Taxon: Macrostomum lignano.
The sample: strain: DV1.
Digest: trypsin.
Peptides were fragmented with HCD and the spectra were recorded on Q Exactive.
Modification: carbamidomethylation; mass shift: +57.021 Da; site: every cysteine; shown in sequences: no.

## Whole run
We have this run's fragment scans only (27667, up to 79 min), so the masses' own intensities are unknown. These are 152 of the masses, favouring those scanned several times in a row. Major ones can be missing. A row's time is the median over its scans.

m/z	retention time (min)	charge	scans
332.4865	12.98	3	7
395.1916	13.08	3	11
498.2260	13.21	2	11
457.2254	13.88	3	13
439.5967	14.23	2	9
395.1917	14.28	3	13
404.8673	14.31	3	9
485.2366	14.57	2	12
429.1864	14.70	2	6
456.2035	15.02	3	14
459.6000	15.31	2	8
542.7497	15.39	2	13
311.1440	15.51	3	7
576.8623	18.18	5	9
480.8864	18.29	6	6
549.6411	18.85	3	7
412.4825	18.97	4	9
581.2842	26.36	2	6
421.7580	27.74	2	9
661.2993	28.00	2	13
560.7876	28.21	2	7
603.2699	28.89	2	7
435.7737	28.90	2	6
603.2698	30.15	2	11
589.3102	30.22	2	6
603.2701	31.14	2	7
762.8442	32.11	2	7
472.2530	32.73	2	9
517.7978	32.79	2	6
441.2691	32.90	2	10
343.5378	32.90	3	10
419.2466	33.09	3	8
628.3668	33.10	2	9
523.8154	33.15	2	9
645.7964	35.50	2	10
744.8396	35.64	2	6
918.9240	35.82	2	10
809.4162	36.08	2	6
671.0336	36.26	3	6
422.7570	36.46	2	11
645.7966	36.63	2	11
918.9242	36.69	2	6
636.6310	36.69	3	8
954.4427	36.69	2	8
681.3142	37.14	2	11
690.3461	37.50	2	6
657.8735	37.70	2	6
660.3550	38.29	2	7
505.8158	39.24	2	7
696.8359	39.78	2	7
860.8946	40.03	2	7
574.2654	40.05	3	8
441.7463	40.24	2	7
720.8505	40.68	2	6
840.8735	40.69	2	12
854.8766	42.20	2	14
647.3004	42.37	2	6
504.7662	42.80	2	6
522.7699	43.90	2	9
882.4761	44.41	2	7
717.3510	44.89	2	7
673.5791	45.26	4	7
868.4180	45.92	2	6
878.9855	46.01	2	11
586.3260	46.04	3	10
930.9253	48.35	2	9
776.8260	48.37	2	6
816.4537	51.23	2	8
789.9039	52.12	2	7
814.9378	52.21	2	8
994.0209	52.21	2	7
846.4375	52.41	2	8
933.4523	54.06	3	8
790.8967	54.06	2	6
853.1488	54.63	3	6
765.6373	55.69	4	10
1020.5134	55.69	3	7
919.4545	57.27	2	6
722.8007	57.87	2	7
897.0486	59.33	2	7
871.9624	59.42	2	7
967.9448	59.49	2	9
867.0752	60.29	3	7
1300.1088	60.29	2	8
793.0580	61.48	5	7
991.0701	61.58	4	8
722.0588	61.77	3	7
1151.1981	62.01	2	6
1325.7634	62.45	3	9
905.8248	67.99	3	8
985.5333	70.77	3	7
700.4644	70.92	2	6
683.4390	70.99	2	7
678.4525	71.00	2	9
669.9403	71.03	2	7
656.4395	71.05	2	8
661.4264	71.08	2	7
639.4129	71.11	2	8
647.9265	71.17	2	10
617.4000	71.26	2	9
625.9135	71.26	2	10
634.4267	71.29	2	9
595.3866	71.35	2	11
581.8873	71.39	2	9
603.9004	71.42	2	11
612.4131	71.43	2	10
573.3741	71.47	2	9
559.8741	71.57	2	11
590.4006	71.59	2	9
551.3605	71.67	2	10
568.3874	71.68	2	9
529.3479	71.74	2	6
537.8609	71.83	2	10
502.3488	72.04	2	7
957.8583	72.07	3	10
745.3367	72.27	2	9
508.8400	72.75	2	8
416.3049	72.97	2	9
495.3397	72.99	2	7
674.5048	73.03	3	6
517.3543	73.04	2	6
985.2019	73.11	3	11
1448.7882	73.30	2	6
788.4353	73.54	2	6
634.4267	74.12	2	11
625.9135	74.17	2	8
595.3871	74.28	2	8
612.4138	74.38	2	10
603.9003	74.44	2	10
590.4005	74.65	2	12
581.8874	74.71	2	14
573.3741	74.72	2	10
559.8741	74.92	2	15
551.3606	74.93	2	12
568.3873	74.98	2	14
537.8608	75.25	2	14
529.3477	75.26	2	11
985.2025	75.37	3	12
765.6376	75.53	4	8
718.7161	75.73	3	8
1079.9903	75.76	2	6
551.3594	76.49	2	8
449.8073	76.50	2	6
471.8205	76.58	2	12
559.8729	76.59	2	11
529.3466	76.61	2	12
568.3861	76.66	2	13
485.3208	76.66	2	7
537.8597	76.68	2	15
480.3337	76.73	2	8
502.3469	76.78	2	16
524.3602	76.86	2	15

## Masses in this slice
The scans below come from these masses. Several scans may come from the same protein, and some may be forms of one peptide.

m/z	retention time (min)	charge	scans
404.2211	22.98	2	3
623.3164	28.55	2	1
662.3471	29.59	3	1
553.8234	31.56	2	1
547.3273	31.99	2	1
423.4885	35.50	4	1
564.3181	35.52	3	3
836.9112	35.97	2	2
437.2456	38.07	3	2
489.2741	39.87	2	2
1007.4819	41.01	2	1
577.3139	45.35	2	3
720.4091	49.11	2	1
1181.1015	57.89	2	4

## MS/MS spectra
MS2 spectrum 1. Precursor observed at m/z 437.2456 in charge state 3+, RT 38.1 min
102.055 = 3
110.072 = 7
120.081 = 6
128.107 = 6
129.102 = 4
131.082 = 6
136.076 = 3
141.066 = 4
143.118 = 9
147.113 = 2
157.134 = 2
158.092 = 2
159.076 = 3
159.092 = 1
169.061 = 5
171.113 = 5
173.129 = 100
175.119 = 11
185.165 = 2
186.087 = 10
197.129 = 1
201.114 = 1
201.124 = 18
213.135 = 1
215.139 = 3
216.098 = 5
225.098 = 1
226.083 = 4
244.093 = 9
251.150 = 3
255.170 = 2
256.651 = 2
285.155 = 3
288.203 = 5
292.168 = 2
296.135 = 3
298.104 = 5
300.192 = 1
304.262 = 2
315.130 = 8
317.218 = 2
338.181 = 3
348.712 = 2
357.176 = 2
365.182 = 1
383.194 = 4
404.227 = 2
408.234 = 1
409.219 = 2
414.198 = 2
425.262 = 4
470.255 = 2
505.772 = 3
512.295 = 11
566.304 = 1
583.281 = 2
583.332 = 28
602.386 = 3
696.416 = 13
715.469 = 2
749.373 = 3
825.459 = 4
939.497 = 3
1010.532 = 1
Identified fragments:
- 175.119: y1
- 288.203: y2
- 425.262: y3
- 213.135: y3²⁺
- 512.295: y4
- 256.651: y4²⁺
- 583.332: y5
- 292.168: y5²⁺
- 696.416: y6
- 348.712: y6²⁺
- 825.459: y7
- 939.497: y8
- 470.255: y8²⁺
- 1010.532: y9
- 505.772: y9²⁺
- 201.124: b2
- 300.192: b3
- 158.092: y1-NH3
- 408.234: y3-NH3
- 566.304: y5-NH3
- 404.227: y7-H2O²⁺
- 173.129: a2
- 131.082: internal AS-CO
- 141.066: internal AS-H2O
- 143.118: internal VA-CO
- 159.076: internal AS
- 171.113: internal VA
- 186.087: internal AN
- 216.098: internal NE-CO
- 225.098: internal SH
- 226.083: internal NE-H2O
- 244.093: internal NE
- 251.150: internal HL
- 285.155: internal VAN
- 296.135: internal ASH
- 315.130: internal ANE
- 338.181: internal SHL
- 357.176: internal NEI
- 409.219: internal IASH
- 414.198: internal VANE
- 102.055: immonium E
- 110.072: immonium H
Rank 1: SLVANEIASHLR
Reliability: confident
Not ruled out: none

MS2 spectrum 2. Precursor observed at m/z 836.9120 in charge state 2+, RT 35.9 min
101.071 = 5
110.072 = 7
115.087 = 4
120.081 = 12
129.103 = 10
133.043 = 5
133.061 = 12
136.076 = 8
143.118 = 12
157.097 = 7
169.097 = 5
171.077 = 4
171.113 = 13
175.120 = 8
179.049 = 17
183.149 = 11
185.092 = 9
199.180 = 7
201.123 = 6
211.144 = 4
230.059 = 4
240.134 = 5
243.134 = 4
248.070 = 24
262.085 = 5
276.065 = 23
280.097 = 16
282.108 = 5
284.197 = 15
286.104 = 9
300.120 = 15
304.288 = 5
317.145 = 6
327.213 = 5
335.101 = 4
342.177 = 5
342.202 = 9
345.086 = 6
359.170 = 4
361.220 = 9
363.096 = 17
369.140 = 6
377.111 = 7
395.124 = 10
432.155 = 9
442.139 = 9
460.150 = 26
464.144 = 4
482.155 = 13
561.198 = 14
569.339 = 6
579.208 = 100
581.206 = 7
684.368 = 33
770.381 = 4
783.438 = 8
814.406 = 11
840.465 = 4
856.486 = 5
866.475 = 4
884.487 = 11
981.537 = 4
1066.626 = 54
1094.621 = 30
Identified fragments:
- 280.097: y2
- 395.124: y3
- 482.155: y4
- 579.208: y5
- 171.113: b2
- 327.213: b3
- 569.339: b5
- 684.368: b6
- 783.438: b7
- 884.487: b8
- 981.537: b9
- 1094.621: b10
- 262.085: y2-H2O
- 377.111: y3-H2O
- 464.144: y4-H2O
- 561.198: y5-H2O
- 866.475: b8-H2O
- 143.118: a2
- 856.486: a8
- 1066.626: a10
- 282.108: internal PSD-H2O
- 300.120: internal PSD
- 345.086: internal SDC-H2O
- 363.096: internal SDC
- 460.150: internal PSDC
- 133.043: immonium C(cam)
Rank 1: IGRIEDVTPIPSDCT
Reliability: confident
Not ruled out: none

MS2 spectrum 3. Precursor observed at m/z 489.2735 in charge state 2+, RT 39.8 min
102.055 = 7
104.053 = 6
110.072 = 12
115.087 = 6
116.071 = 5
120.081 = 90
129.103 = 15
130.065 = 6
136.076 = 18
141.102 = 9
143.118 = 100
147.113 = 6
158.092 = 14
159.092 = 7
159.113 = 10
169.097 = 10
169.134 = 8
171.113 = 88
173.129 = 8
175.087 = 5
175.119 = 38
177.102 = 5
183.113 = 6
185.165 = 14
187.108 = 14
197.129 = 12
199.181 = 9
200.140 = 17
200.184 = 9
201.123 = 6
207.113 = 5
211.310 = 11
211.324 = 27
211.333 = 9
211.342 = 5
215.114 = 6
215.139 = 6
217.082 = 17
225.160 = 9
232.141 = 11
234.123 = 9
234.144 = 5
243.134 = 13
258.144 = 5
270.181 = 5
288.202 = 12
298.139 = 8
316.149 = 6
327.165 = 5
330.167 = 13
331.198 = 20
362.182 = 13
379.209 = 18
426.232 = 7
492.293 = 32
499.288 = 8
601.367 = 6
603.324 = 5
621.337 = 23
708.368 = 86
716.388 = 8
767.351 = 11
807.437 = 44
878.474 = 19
Identified fragments:
- 175.119: y1
- 232.141: y2
- 379.209: y3
- 492.293: y4
- 621.337: y5
- 708.368: y6
- 807.437: y7
- 878.474: y8
- 171.113: b2
- 270.181: b3
- 158.092: y1-NH3
- 215.114: y2-NH3
- 362.182: y3-NH3
- 603.324: y5-H2O
- 143.118: a2
- 159.113: internal VS-CO
- 169.097: internal VS-H2O
- 187.108: internal VS
- 215.139: internal EL-CO
- 217.082: internal SE
- 243.134: internal EL
- 258.144: internal AVS
- 298.139: internal VSE-H2O
- 316.149: internal VSE
- 330.167: internal SEL
- 102.055: immonium E
- 120.081: immonium F
Rank 1: VAVSELFGR
Reliability: confident
Not ruled out: none

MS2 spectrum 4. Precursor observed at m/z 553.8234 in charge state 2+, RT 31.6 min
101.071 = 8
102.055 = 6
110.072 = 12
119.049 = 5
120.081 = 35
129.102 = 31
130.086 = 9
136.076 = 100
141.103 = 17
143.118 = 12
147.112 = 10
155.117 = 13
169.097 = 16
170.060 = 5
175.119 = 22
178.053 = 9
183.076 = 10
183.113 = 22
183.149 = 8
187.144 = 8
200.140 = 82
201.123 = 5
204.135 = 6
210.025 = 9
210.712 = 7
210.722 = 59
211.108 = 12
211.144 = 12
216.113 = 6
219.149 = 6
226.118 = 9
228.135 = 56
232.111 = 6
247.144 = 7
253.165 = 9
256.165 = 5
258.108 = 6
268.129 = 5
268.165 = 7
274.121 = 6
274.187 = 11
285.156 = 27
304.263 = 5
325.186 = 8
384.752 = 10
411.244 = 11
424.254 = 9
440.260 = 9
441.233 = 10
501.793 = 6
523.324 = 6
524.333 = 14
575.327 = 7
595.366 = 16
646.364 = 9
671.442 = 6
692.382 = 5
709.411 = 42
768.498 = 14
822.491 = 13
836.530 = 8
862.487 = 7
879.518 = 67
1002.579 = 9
Identified fragments:
- 175.119: y1
- 274.187: y2
- 411.244: y3
- 524.333: y4
- 595.366: y5
- 709.411: y6
- 822.491: y7
- 879.518: y8
- 440.260: y8²⁺
- 228.135: b2
- 285.156: b3
- 692.382: y6-NH3
- 862.487: y8-NH3
- 211.108: b2-NH3
- 268.129: b3-NH3
- 200.140: a2
- 110.072: immonium H
Rank 1: NLGINALHVR
Reliability: confident
Not ruled out: none

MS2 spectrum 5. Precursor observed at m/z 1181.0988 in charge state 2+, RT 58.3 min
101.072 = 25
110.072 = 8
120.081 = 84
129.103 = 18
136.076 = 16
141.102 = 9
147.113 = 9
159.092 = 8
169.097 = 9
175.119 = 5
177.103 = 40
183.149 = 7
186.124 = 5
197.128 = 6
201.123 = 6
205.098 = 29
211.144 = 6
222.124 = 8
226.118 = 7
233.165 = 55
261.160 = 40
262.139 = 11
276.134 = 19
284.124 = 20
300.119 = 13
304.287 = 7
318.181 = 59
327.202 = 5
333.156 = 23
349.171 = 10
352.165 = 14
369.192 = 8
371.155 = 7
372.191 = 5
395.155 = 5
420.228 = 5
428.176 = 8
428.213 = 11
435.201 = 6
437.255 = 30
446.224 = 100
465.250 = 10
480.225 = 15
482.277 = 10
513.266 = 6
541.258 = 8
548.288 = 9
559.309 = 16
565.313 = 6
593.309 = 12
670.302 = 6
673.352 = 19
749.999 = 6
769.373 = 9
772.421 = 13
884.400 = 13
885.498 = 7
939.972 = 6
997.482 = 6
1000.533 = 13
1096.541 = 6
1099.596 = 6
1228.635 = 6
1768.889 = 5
Identified fragments:
- 147.113: y1
- 262.139: y2
- 349.171: y3
- 446.224: y4
- 559.309: y5
- 673.352: y6
- 772.421: y7
- 885.498: y8
- 1000.533: y9
- 1099.596: y10
- 1228.635: y11
- 1768.889: y17
- 261.160: b2
- 318.181: b3
- 465.250: b4
- 593.309: b5
- 129.103: y1-H2O
- 428.213: y4-H2O
- 939.972: y18-H2O²⁺
- 233.165: a2
- 437.255: a4
- 565.313: a5
- 141.102: internal PA-CO
- 169.097: internal PA
- 177.103: internal FG-CO
- 183.149: internal LP-CO
- 205.098: internal FG
- 211.144: internal LP
- 226.118: internal QP
- 276.134: internal FQ
- 284.124: internal PAD
- 300.119: internal PSD
- 327.202: internal IVN
- 333.156: internal GFQ
- 352.165: internal FGF
- 371.155: internal PADS
- 428.176: internal PADSG
- 480.225: internal FGFQ
- 541.258: internal PADSGI
- 101.072: immonium Q
- 120.081: immonium F
Rank 1: LFGFQPADSGIEVDIVNLPSDK
Reliability: confident
Not ruled out: none

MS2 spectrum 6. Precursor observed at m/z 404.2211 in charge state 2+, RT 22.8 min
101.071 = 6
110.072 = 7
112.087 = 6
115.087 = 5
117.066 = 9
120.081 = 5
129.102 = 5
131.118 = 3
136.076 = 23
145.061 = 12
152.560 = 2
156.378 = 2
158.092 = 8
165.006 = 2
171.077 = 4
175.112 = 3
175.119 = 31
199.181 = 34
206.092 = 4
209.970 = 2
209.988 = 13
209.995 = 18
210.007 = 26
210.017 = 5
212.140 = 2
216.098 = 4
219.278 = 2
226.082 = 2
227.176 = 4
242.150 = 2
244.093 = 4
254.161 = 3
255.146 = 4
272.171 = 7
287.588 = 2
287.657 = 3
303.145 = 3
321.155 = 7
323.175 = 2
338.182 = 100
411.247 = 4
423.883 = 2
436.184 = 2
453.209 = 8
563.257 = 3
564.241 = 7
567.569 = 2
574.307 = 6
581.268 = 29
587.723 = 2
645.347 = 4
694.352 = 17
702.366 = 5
Identified fragments:
- 175.119: y1
- 338.182: y2
- 581.268: y5
- 694.352: y6
- 227.176: b2
- 158.092: y1-NH3
- 321.155: y2-NH3
- 563.257: y5-H2O
- 564.241: y5-NH3
- 199.181: a2
- 244.093: internal DAG
- 112.087: immonium R-NH3
- 136.076: immonium Y
Rank 1: LLDAGYR
Reliability: fairly confident
Not ruled out: none

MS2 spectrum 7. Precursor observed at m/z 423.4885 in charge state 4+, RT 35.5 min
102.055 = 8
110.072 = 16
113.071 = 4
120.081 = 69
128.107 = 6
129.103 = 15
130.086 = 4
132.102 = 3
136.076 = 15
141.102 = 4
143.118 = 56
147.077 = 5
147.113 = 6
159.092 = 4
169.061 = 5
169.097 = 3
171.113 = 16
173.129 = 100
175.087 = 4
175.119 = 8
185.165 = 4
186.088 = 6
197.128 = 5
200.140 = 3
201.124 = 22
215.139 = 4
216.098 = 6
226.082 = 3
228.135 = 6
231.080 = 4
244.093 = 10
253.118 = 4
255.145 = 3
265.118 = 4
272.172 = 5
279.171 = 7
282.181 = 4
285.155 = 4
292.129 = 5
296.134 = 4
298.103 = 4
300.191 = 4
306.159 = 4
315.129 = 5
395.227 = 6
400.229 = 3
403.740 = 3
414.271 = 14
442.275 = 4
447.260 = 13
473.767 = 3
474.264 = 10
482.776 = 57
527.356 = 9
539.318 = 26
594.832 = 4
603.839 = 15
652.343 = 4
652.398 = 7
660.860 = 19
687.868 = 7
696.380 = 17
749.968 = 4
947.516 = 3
Against scan 1, this peptide measures about 381.21 Da heavier. Recurring here: that scan's b2, b3 and y1. Moved by the same mass, divided by the ion's charge: scan 1's y3²⁺ to 403.740 (y6²⁺ here), y4²⁺ to 447.260 (y7²⁺ here), y5²⁺ to 482.776 (y8²⁺ here), y6²⁺ to 539.318 (y9²⁺ here), y8²⁺ to 660.860 (y11²⁺ here).
Identified fragments:
- 175.119: y1
- 272.172: y2
- 400.229: y3
- 403.740: y6²⁺
- 447.260: y7²⁺
- 482.776: y8²⁺
- 539.318: y9²⁺
- 603.839: y10²⁺
- 660.860: y11²⁺
- 696.380: y12²⁺
- 201.124: b2
- 300.191: b3
- 255.145: y2-NH3
- 395.227: y6-NH3²⁺
- 947.516: y8-NH3
- 473.767: y8-H2O²⁺
- 474.264: y8-NH3²⁺
- 594.832: y10-H2O²⁺
- 652.343: y11-NH3²⁺
- 687.868: y12-NH3²⁺
- 282.181: b3-H2O
- 173.129: a2
- 143.118: internal VA-CO
- 171.113: internal VA
- 186.088: internal AN
- 216.098: internal NE-CO
- 226.082: internal NE-H2O
- 244.093: internal NE
- 285.155: internal VAN
- 296.134: internal ASH
- 315.129: internal ANE
- 102.055: immonium E
- 110.072: immonium H
Rank 1: SLVANEIASHLRQPR
Reliability: confident
Not ruled out: none

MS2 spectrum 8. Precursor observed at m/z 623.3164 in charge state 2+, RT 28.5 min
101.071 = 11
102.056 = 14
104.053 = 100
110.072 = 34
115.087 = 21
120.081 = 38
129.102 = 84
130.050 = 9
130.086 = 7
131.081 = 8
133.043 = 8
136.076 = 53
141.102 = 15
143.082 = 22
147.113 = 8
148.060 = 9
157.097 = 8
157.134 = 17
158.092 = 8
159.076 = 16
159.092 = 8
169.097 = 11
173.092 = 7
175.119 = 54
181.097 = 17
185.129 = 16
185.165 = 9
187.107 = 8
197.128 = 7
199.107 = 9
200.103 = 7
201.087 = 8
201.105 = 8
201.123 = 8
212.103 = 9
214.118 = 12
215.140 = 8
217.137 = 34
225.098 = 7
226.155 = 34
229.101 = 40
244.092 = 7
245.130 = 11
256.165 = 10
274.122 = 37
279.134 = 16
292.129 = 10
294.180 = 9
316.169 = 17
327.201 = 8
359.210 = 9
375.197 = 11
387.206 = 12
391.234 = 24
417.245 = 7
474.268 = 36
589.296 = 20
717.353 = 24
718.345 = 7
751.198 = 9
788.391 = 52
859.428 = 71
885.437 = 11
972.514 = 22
Identified fragments:
- 175.119: y1
- 375.197: y3
- 474.268: y4
- 589.296: y5
- 717.353: y6
- 788.391: y7
- 859.428: y8
- 972.514: y9
- 143.082: b2
- 274.122: b3
- 387.206: b4
- 158.092: y1-NH3
- 115.087: a2
- 359.210: a4
- 256.165: internal LAA
- 316.169: internal AML
- 101.071: immonium Q
- 102.056: immonium E
- 104.053: immonium M
Rank 1: AAMLAAQDVAER
Reliability: confident
Not ruled out: none

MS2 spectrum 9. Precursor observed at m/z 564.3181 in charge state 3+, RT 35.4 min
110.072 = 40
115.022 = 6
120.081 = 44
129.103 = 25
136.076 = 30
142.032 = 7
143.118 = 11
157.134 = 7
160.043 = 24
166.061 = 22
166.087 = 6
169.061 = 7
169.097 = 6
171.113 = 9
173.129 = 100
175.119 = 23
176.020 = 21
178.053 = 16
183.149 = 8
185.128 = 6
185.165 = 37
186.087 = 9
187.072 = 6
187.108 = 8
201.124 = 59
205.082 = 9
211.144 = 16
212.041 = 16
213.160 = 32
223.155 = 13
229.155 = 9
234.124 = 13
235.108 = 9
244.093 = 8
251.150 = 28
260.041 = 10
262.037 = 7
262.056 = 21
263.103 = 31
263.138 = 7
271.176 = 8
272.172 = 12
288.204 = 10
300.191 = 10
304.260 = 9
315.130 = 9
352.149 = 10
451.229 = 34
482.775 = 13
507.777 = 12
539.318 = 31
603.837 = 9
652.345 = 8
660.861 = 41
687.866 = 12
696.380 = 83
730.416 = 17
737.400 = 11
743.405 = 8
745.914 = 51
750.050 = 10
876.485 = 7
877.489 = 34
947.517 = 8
The same neutral mass as scan 7, in a different charge state and at about the same time. The peaks in common include that scan's b3, y1, y2, y8²⁺, y9²⁺, y10²⁺, y11²⁺ and y12²⁺.
Identified fragments:
- 175.119: y1
- 272.172: y2
- 482.775: y8²⁺
- 539.318: y9²⁺
- 603.837: y10²⁺
- 660.861: y11²⁺
- 696.380: y12²⁺
- 745.914: y13²⁺
- 201.124: b2
- 300.191: b3
- 876.485: y7-NH3
- 947.517: y8-NH3
- 652.345: y11-NH3²⁺
- 687.866: y12-NH3²⁺
- 737.400: y13-NH3²⁺
- 173.129: a2
- 143.118: internal VA-CO
- 157.134: internal IA-CO
- 171.113: internal VA
- 185.128: internal IA
- 185.165: internal LV-CO
- 186.087: internal AN
- 213.160: internal LV
- 223.155: internal HL-CO
- 244.093: internal NE
- 251.150: internal HL
- 315.130: internal ANE
- 110.072: immonium H
Rank 1: SLVANEIASHLRQPR
Reliability: confident
Not ruled out: none

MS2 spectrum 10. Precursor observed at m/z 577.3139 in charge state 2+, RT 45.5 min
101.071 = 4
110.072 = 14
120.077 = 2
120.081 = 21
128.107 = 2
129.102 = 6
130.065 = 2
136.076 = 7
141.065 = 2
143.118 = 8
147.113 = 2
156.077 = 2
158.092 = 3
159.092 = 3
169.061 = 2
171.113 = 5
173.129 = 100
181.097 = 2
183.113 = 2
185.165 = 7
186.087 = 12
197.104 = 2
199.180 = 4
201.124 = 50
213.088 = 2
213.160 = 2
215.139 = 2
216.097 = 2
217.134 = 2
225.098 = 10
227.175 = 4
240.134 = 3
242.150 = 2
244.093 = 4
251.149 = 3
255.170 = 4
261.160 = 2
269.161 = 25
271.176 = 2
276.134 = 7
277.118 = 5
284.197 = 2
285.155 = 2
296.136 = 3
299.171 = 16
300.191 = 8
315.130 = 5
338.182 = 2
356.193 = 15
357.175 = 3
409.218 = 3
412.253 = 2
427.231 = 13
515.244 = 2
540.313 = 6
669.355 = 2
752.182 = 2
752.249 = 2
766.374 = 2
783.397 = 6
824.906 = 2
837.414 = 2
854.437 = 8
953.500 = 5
Compared with scan 1, the neutral mass is about 156.10 Da lighter. Recurring here: scan 1's b2 and b3. Moved by the same mass: that scan's y3 to 269.161 (y2 here), y4 to 356.193 (y3 here), y5 to 427.231 (y4 here), y6 to 540.313 (y5 here), y7 to 669.355 (y6 here).
Identified fragments:
- 269.161: y2
- 356.193: y3
- 427.231: y4
- 540.313: y5
- 669.355: y6
- 783.397: y7
- 854.437: y8
- 953.500: y9
- 201.124: b2
- 300.191: b3
- 251.149: y2-H2O
- 338.182: y3-H2O
- 409.218: y4-H2O
- 766.374: y7-NH3
- 837.414: y8-NH3
- 183.113: b2-H2O
- 173.129: a2
- 143.118: internal VA-CO
- 158.092: internal AN-CO
- 171.113: internal VA
- 185.165: internal LV-CO
- 186.087: internal AN
- 197.104: internal SH-CO
- 213.160: internal LV
- 216.097: internal NE-CO
- 225.098: internal SH
- 244.093: internal NE
- 284.197: internal LVA
- 285.155: internal VAN
- 296.136: internal ASH
- 315.130: internal ANE
- 357.175: internal NEI
- 110.072: immonium H
Rank 1: SLVANEIASHL
Reliability: confident
Not ruled out: none

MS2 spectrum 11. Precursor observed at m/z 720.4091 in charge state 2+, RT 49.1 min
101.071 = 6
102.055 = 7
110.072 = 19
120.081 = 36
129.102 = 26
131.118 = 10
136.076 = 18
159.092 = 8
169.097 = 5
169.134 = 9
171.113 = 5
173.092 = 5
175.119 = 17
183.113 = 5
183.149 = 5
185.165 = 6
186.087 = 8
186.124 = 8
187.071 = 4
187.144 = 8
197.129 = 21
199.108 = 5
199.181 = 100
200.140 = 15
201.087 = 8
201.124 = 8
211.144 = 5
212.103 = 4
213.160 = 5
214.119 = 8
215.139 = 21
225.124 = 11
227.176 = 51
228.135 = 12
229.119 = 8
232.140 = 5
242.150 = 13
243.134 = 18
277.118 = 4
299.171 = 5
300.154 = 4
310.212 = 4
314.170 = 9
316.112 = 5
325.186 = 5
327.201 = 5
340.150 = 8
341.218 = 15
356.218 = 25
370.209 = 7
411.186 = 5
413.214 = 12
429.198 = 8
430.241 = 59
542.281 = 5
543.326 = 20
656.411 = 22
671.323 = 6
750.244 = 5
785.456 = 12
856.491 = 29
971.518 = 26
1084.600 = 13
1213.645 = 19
Identified fragments:
- 175.119: y1
- 232.140: y2
- 430.241: y4
- 543.326: y5
- 656.411: y6
- 785.456: y7
- 856.491: y8
- 971.518: y9
- 1084.600: y10
- 1213.645: y11
- 227.176: b2
- 356.218: b3
- 413.214: y4-NH3
- 199.181: a2
- 171.113: internal PT-CO
- 173.092: internal AE-CO
- 183.149: internal LP-CO
- 187.071: internal DA
- 199.108: internal PT
- 201.087: internal AE
- 201.124: internal LD-CO
- 211.144: internal LP
- 215.139: internal IE-CO
- 225.124: internal IE-H2O
- 229.119: internal LD
- 243.134: internal IE
- 300.154: internal LDA
- 314.170: internal AEL
- 316.112: internal DAE
- 429.198: internal ELDA
- 102.055: immonium E
Rank 1: LIELDAELLPTGR
Reliability: confident
Not ruled out: none

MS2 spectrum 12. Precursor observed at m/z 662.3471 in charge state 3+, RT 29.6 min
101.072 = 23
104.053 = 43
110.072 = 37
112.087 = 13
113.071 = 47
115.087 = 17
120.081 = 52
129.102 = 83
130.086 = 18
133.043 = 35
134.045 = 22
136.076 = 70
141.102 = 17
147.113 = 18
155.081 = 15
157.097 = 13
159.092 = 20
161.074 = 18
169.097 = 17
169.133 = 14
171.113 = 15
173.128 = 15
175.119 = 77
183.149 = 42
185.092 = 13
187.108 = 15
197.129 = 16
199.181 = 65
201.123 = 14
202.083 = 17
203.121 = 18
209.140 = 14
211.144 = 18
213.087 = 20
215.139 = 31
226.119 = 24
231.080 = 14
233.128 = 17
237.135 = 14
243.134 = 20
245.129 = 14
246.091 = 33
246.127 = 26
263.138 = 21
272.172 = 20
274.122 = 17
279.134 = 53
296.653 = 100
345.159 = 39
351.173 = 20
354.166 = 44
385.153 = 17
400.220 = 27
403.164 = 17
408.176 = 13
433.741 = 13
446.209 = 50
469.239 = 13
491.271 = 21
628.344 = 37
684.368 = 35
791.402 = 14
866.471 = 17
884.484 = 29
Against scan 2, the neutral mass is about 312.21 Da heavier. The peaks in common include scan 2's b2, b6 and b8.
Identified fragments:
- 175.119: y1
- 296.653: y4²⁺
- 354.166: y5²⁺
- 446.209: y7²⁺
- 171.113: b2
- 684.368: b6
- 884.484: b8
- 491.271: b9²⁺
- 345.159: y5-H2O²⁺
- 866.471: b8-H2O
- 433.741: b8-H2O²⁺
- 112.087: immonium R-NH3
- 133.043: immonium C(cam)
Rank 1: IGRIEDVTPIPSDCTRR
Reliability: confident
Not ruled out: none

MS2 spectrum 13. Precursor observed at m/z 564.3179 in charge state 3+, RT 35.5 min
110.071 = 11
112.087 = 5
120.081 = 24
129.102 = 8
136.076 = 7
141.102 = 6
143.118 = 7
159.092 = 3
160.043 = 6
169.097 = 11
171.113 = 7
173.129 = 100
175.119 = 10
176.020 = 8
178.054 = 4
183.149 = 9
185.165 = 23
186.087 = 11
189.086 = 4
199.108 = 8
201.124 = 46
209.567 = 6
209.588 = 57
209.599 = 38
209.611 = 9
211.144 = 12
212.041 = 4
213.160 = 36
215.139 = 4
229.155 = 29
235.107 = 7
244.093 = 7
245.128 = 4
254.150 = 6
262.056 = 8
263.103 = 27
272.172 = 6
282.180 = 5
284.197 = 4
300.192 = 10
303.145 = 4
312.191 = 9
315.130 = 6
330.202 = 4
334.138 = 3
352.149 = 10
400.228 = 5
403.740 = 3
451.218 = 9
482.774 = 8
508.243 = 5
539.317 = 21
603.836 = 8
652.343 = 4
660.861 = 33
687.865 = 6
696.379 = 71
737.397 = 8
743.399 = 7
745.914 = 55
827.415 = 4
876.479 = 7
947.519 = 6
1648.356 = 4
Same precursor as scan 9 and at about the same time. Shared peaks include scan 9's y1, y2, y8²⁺, y9²⁺, y10²⁺, y11²⁺, y12²⁺ and y13²⁺.
Identified fragments:
- 175.119: y1
- 272.172: y2
- 400.228: y3
- 403.740: y6²⁺
- 482.774: y8²⁺
- 539.317: y9²⁺
- 603.836: y10²⁺
- 660.861: y11²⁺
- 696.379: y12²⁺
- 745.914: y13²⁺
- 201.124: b2
- 300.192: b3
- 876.479: y7-NH3
- 947.519: y8-NH3
- 652.343: y11-NH3²⁺
- 687.865: y12-NH3²⁺
- 737.397: y13-NH3²⁺
- 282.180: b3-H2O
- 173.129: a2
- 143.118: internal VA-CO
- 171.113: internal VA
- 185.165: internal LV-CO
- 186.087: internal AN
- 213.160: internal LV
- 244.093: internal NE
- 284.197: internal LVA
- 315.130: internal ANE
- 110.071: immonium H
- 112.087: immonium R-NH3
Rank 1: SLVANEIASHLRQPR
Reliability: confident
Not ruled out: none

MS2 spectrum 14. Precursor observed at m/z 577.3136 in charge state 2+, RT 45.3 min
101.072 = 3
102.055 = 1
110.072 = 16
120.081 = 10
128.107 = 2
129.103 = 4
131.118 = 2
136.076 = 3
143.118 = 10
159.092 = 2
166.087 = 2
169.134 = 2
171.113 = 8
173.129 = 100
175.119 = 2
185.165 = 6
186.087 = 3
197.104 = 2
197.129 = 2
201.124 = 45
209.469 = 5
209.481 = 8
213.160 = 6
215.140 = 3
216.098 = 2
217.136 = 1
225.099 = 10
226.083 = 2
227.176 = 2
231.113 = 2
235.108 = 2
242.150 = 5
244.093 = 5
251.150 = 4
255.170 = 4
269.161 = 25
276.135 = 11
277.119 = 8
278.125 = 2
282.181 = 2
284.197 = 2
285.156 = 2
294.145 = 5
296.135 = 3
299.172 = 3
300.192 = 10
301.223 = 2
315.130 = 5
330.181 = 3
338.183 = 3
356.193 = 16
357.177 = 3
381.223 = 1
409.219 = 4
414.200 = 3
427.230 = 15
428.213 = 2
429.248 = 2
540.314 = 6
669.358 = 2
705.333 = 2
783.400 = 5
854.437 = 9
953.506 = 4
The same precursor as scan 10 and at about the same time. The peaks in common include scan 10's y2, y3, y4, y5, y6, y7, y8 and y9.
Identified fragments:
- 269.161: y2
- 356.193: y3
- 427.230: y4
- 540.314: y5
- 669.358: y6
- 783.400: y7
- 854.437: y8
- 953.506: y9
- 201.124: b2
- 300.192: b3
- 251.150: y2-H2O
- 338.183: y3-H2O
- 409.219: y4-H2O
- 282.181: b3-H2O
- 173.129: a2
- 143.118: internal VA-CO
- 171.113: internal VA
- 185.165: internal LV-CO
- 186.087: internal AN
- 197.104: internal SH-CO
- 213.160: internal LV
- 216.098: internal NE-CO
- 225.099: internal SH
- 226.083: internal NE-H2O
- 244.093: internal NE
- 278.125: internal ASH-H2O
- 284.197: internal LVA
- 285.156: internal VAN
- 296.135: internal ASH
- 315.130: internal ANE
- 357.177: internal NEI
- 414.200: internal VANE
- 428.213: internal ANEI
- 102.055: immonium E
- 110.072: immonium H
Rank 1: SLVANEIASHL
Reliability: confident
Not ruled out: none

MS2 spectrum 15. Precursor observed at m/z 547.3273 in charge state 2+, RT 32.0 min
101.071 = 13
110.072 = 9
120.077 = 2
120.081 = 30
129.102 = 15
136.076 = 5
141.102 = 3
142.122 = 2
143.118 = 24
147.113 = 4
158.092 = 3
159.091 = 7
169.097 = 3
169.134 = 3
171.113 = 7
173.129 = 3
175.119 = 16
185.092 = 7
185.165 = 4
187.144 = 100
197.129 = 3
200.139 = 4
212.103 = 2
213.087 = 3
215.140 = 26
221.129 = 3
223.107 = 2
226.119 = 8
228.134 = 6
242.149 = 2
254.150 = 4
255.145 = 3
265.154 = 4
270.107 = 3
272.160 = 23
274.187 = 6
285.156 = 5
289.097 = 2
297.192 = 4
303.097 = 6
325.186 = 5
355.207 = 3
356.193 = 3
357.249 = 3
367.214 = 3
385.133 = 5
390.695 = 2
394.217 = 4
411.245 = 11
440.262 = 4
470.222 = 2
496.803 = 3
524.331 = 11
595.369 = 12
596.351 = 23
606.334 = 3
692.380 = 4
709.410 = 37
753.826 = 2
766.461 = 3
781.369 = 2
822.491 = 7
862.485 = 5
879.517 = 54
Identified fragments:
- 175.119: y1
- 274.187: y2
- 411.245: y3
- 524.331: y4
- 595.369: y5
- 709.410: y6
- 355.207: y6²⁺
- 822.491: y7
- 879.517: y8
- 440.262: y8²⁺
- 496.803: y9²⁺
- 215.140: b2
- 272.160: b3
- 158.092: y1-NH3
- 394.217: y3-NH3
- 692.380: y6-NH3
- 862.485: y8-NH3
- 197.129: b2-H2O
- 254.150: b3-H2O
- 187.144: a2
- 143.118: internal LG-CO
- 171.113: internal LG
- 200.139: internal IN-CO
- 228.134: internal IN
- 285.156: internal GIN
- 356.193: internal GINA
- 110.072: immonium H
Rank 1: TLGINALHVR
Reliability: confident
Not ruled out: none

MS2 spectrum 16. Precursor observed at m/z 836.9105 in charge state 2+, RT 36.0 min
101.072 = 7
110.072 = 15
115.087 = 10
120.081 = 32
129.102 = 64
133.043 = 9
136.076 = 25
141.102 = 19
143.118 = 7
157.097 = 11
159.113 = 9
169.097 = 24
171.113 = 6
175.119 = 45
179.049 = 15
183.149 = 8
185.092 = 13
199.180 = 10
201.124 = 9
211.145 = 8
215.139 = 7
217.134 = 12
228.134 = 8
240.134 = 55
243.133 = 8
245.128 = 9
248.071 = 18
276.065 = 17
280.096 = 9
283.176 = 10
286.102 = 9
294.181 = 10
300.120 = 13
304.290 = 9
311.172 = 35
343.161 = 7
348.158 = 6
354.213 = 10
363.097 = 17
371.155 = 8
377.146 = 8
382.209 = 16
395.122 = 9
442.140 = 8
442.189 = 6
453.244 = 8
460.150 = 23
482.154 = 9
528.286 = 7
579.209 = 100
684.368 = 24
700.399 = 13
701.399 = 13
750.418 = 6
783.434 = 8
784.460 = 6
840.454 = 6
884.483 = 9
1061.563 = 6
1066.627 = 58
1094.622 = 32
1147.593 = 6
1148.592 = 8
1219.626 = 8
The same precursor as scan 2 and at about the same time. Shared peaks include that scan's b6, b7, b8, b10, y2, y3, y4 and y5.
Identified fragments:
- 280.096: y2
- 395.122: y3
- 482.154: y4
- 579.209: y5
- 171.113: b2
- 684.368: b6
- 783.434: b7
- 884.483: b8
- 1094.622: b10
- 143.118: a2
- 1066.627: a10
- 300.120: internal PSD
- 363.097: internal SDC
- 460.150: internal PSDC
- 133.043: immonium C(cam)
Rank 1: IGRIEDVTPIPSDCT
Reliability: confident
Not ruled out: none

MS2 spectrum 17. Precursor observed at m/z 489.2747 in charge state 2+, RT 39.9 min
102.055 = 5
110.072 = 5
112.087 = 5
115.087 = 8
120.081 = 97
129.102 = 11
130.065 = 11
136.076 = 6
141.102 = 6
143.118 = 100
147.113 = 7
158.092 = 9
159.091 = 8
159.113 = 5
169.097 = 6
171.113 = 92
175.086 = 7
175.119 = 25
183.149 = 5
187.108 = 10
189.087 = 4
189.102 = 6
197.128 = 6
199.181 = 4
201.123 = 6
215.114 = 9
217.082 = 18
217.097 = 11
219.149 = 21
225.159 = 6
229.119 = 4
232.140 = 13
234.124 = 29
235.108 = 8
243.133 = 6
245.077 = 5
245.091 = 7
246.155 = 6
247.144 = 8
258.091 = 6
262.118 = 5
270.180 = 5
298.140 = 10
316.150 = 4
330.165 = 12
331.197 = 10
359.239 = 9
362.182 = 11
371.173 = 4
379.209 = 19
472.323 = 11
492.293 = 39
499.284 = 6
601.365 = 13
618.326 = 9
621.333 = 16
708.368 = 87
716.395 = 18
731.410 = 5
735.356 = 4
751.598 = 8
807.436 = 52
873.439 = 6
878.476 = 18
The same precursor as scan 3 and at about the same time. Shared peaks include that scan's y1, y2, y3, y4, y5, y6, y7 and y8.
Identified fragments:
- 175.119: y1
- 232.140: y2
- 379.209: y3
- 492.293: y4
- 621.333: y5
- 708.368: y6
- 807.436: y7
- 878.476: y8
- 171.113: b2
- 270.180: b3
- 158.092: y1-NH3
- 215.114: y2-NH3
- 362.182: y3-NH3
- 143.118: a2
- 159.113: internal VS-CO
- 169.097: internal VS-H2O
- 187.108: internal VS
- 189.087: internal SE-CO
- 217.082: internal SE
- 243.133: internal EL
- 298.140: internal VSE-H2O
- 316.150: internal VSE
- 330.165: internal SEL
- 102.055: immonium E
- 112.087: immonium R-NH3
- 120.081: immonium F
Rank 1: VAVSELFGR
Reliability: confident
Not ruled out: none

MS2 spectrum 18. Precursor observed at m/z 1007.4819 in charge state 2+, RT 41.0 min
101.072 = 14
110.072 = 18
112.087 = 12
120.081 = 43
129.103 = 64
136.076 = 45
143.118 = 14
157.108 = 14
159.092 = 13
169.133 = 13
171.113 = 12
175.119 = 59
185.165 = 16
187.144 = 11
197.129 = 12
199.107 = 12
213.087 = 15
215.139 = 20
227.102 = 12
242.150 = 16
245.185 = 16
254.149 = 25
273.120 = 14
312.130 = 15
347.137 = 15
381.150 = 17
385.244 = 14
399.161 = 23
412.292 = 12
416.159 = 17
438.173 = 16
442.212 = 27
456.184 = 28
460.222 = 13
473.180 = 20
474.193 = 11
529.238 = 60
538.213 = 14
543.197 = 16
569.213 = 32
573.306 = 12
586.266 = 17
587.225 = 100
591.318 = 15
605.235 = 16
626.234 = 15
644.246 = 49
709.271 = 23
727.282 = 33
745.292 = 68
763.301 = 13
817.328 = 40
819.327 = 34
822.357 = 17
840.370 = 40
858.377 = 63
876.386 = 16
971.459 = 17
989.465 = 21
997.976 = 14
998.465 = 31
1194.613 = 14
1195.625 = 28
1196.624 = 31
Identified fragments: none
Rank 1: none found

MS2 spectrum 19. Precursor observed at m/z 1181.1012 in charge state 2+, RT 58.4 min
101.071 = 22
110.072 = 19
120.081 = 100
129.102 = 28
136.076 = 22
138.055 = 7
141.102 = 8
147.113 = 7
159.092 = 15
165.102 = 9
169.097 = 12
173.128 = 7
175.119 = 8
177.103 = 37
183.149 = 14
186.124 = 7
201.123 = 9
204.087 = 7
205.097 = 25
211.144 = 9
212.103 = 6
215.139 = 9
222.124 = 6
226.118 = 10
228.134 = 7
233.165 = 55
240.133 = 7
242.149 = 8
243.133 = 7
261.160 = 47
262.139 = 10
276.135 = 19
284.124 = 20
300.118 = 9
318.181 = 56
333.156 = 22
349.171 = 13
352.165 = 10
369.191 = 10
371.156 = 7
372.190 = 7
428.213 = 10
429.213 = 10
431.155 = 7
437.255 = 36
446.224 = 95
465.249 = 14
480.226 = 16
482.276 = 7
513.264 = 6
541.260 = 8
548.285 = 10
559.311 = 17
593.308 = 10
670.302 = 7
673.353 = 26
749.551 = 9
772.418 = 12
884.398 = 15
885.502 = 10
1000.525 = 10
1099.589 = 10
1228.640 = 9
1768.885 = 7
Same precursor as scan 5 and at about the same time. Shared peaks include that scan's y5, y6, y7, y8, y9, y10, y11 and y17.
Identified fragments:
- 147.113: y1
- 262.139: y2
- 349.171: y3
- 446.224: y4
- 559.311: y5
- 673.353: y6
- 772.418: y7
- 885.502: y8
- 1000.525: y9
- 1099.589: y10
- 1228.640: y11
- 1768.885: y17
- 261.160: b2
- 318.181: b3
- 465.249: b4
- 593.308: b5
- 129.102: y1-H2O
- 428.213: y4-H2O
- 233.165: a2
- 437.255: a4
- 141.102: internal PA-CO
- 169.097: internal PA
- 177.103: internal FG-CO
- 183.149: internal LP-CO
- 205.097: internal FG
- 211.144: internal LP
- 215.139: internal IE-CO
- 226.118: internal QP
- 228.134: internal NL
- 243.133: internal IE
- 276.135: internal FQ
- 284.124: internal PAD
- 300.118: internal PSD
- 333.156: internal GFQ
- 352.165: internal FGF
- 371.156: internal PADS
- 480.226: internal FGFQ
- 541.260: internal PADSGI
- 101.071: immonium Q
- 120.081: immonium F
Rank 1: LFGFQPADSGIEVDIVNLPSDK
Reliability: confident
Not ruled out: none

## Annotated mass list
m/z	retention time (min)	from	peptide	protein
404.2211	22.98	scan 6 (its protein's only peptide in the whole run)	LLDAGYR	DUF4470 domain-containing protein (A0A267FFN6) (rests on one peptide)
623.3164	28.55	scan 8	AAMLAAQDVAER	40S ribosomal protein S14 (A0A267F6I6)
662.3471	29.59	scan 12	IGRIEDVTPIPSDCTRR	40S ribosomal protein S14 (A0A267F6I6)
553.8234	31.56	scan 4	NLGINALHVR	a variant or close relative of 40S ribosomal protein S14 (A0A267F6I6)
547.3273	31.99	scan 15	TLGINALHVR	40S ribosomal protein S14 (A0A267F6I6)
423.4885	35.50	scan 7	SLVANEIASHLRQPR	Uncharacterized protein (A0A267H4V9)
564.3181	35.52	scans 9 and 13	SLVANEIASHLRQPR	Uncharacterized protein (A0A267H4V9)
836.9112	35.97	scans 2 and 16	IGRIEDVTPIPSDCT	40S ribosomal protein S14 (A0A267F6I6)
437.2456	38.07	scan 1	SLVANEIASHLR	Uncharacterized protein (A0A267H4V9)
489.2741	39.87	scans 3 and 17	VAVSELFGR	Uncharacterized protein (A0A267ES19)
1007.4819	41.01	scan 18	unknown	-
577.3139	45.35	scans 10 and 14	SLVANEIASHL	Uncharacterized protein (A0A267H4V9)
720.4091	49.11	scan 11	LIELDAELLPTGR	Uncharacterized protein (A0A267ES19)
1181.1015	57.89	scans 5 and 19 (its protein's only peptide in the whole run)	LFGFQPADSGIEVDIVNLPSDK	Peptidase_S9 domain-containing protein (A0A1I8IU43) (rests on one peptide)

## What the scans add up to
- Scans 1, 7, 9, 10, 13 and 14: 3 peptides of Uncharacterized protein (BOX15_Mlig032554g6, A0A267H4V9). These scans cover residues 117-131 of its 154 residues.
- Scans 2, 4, 8, 12, 15 and 16: 5 peptides of 40S ribosomal protein S14 (BOX15_Mlig021400g1, A0A267F6I6) or of its close relatives.
- Scans 3, 11 and 17: 2 peptides of Uncharacterized protein (BOX15_Mlig013452g1, A0A267ES19). These scans cover residues 2-10 and 206-218 of its 349 residues.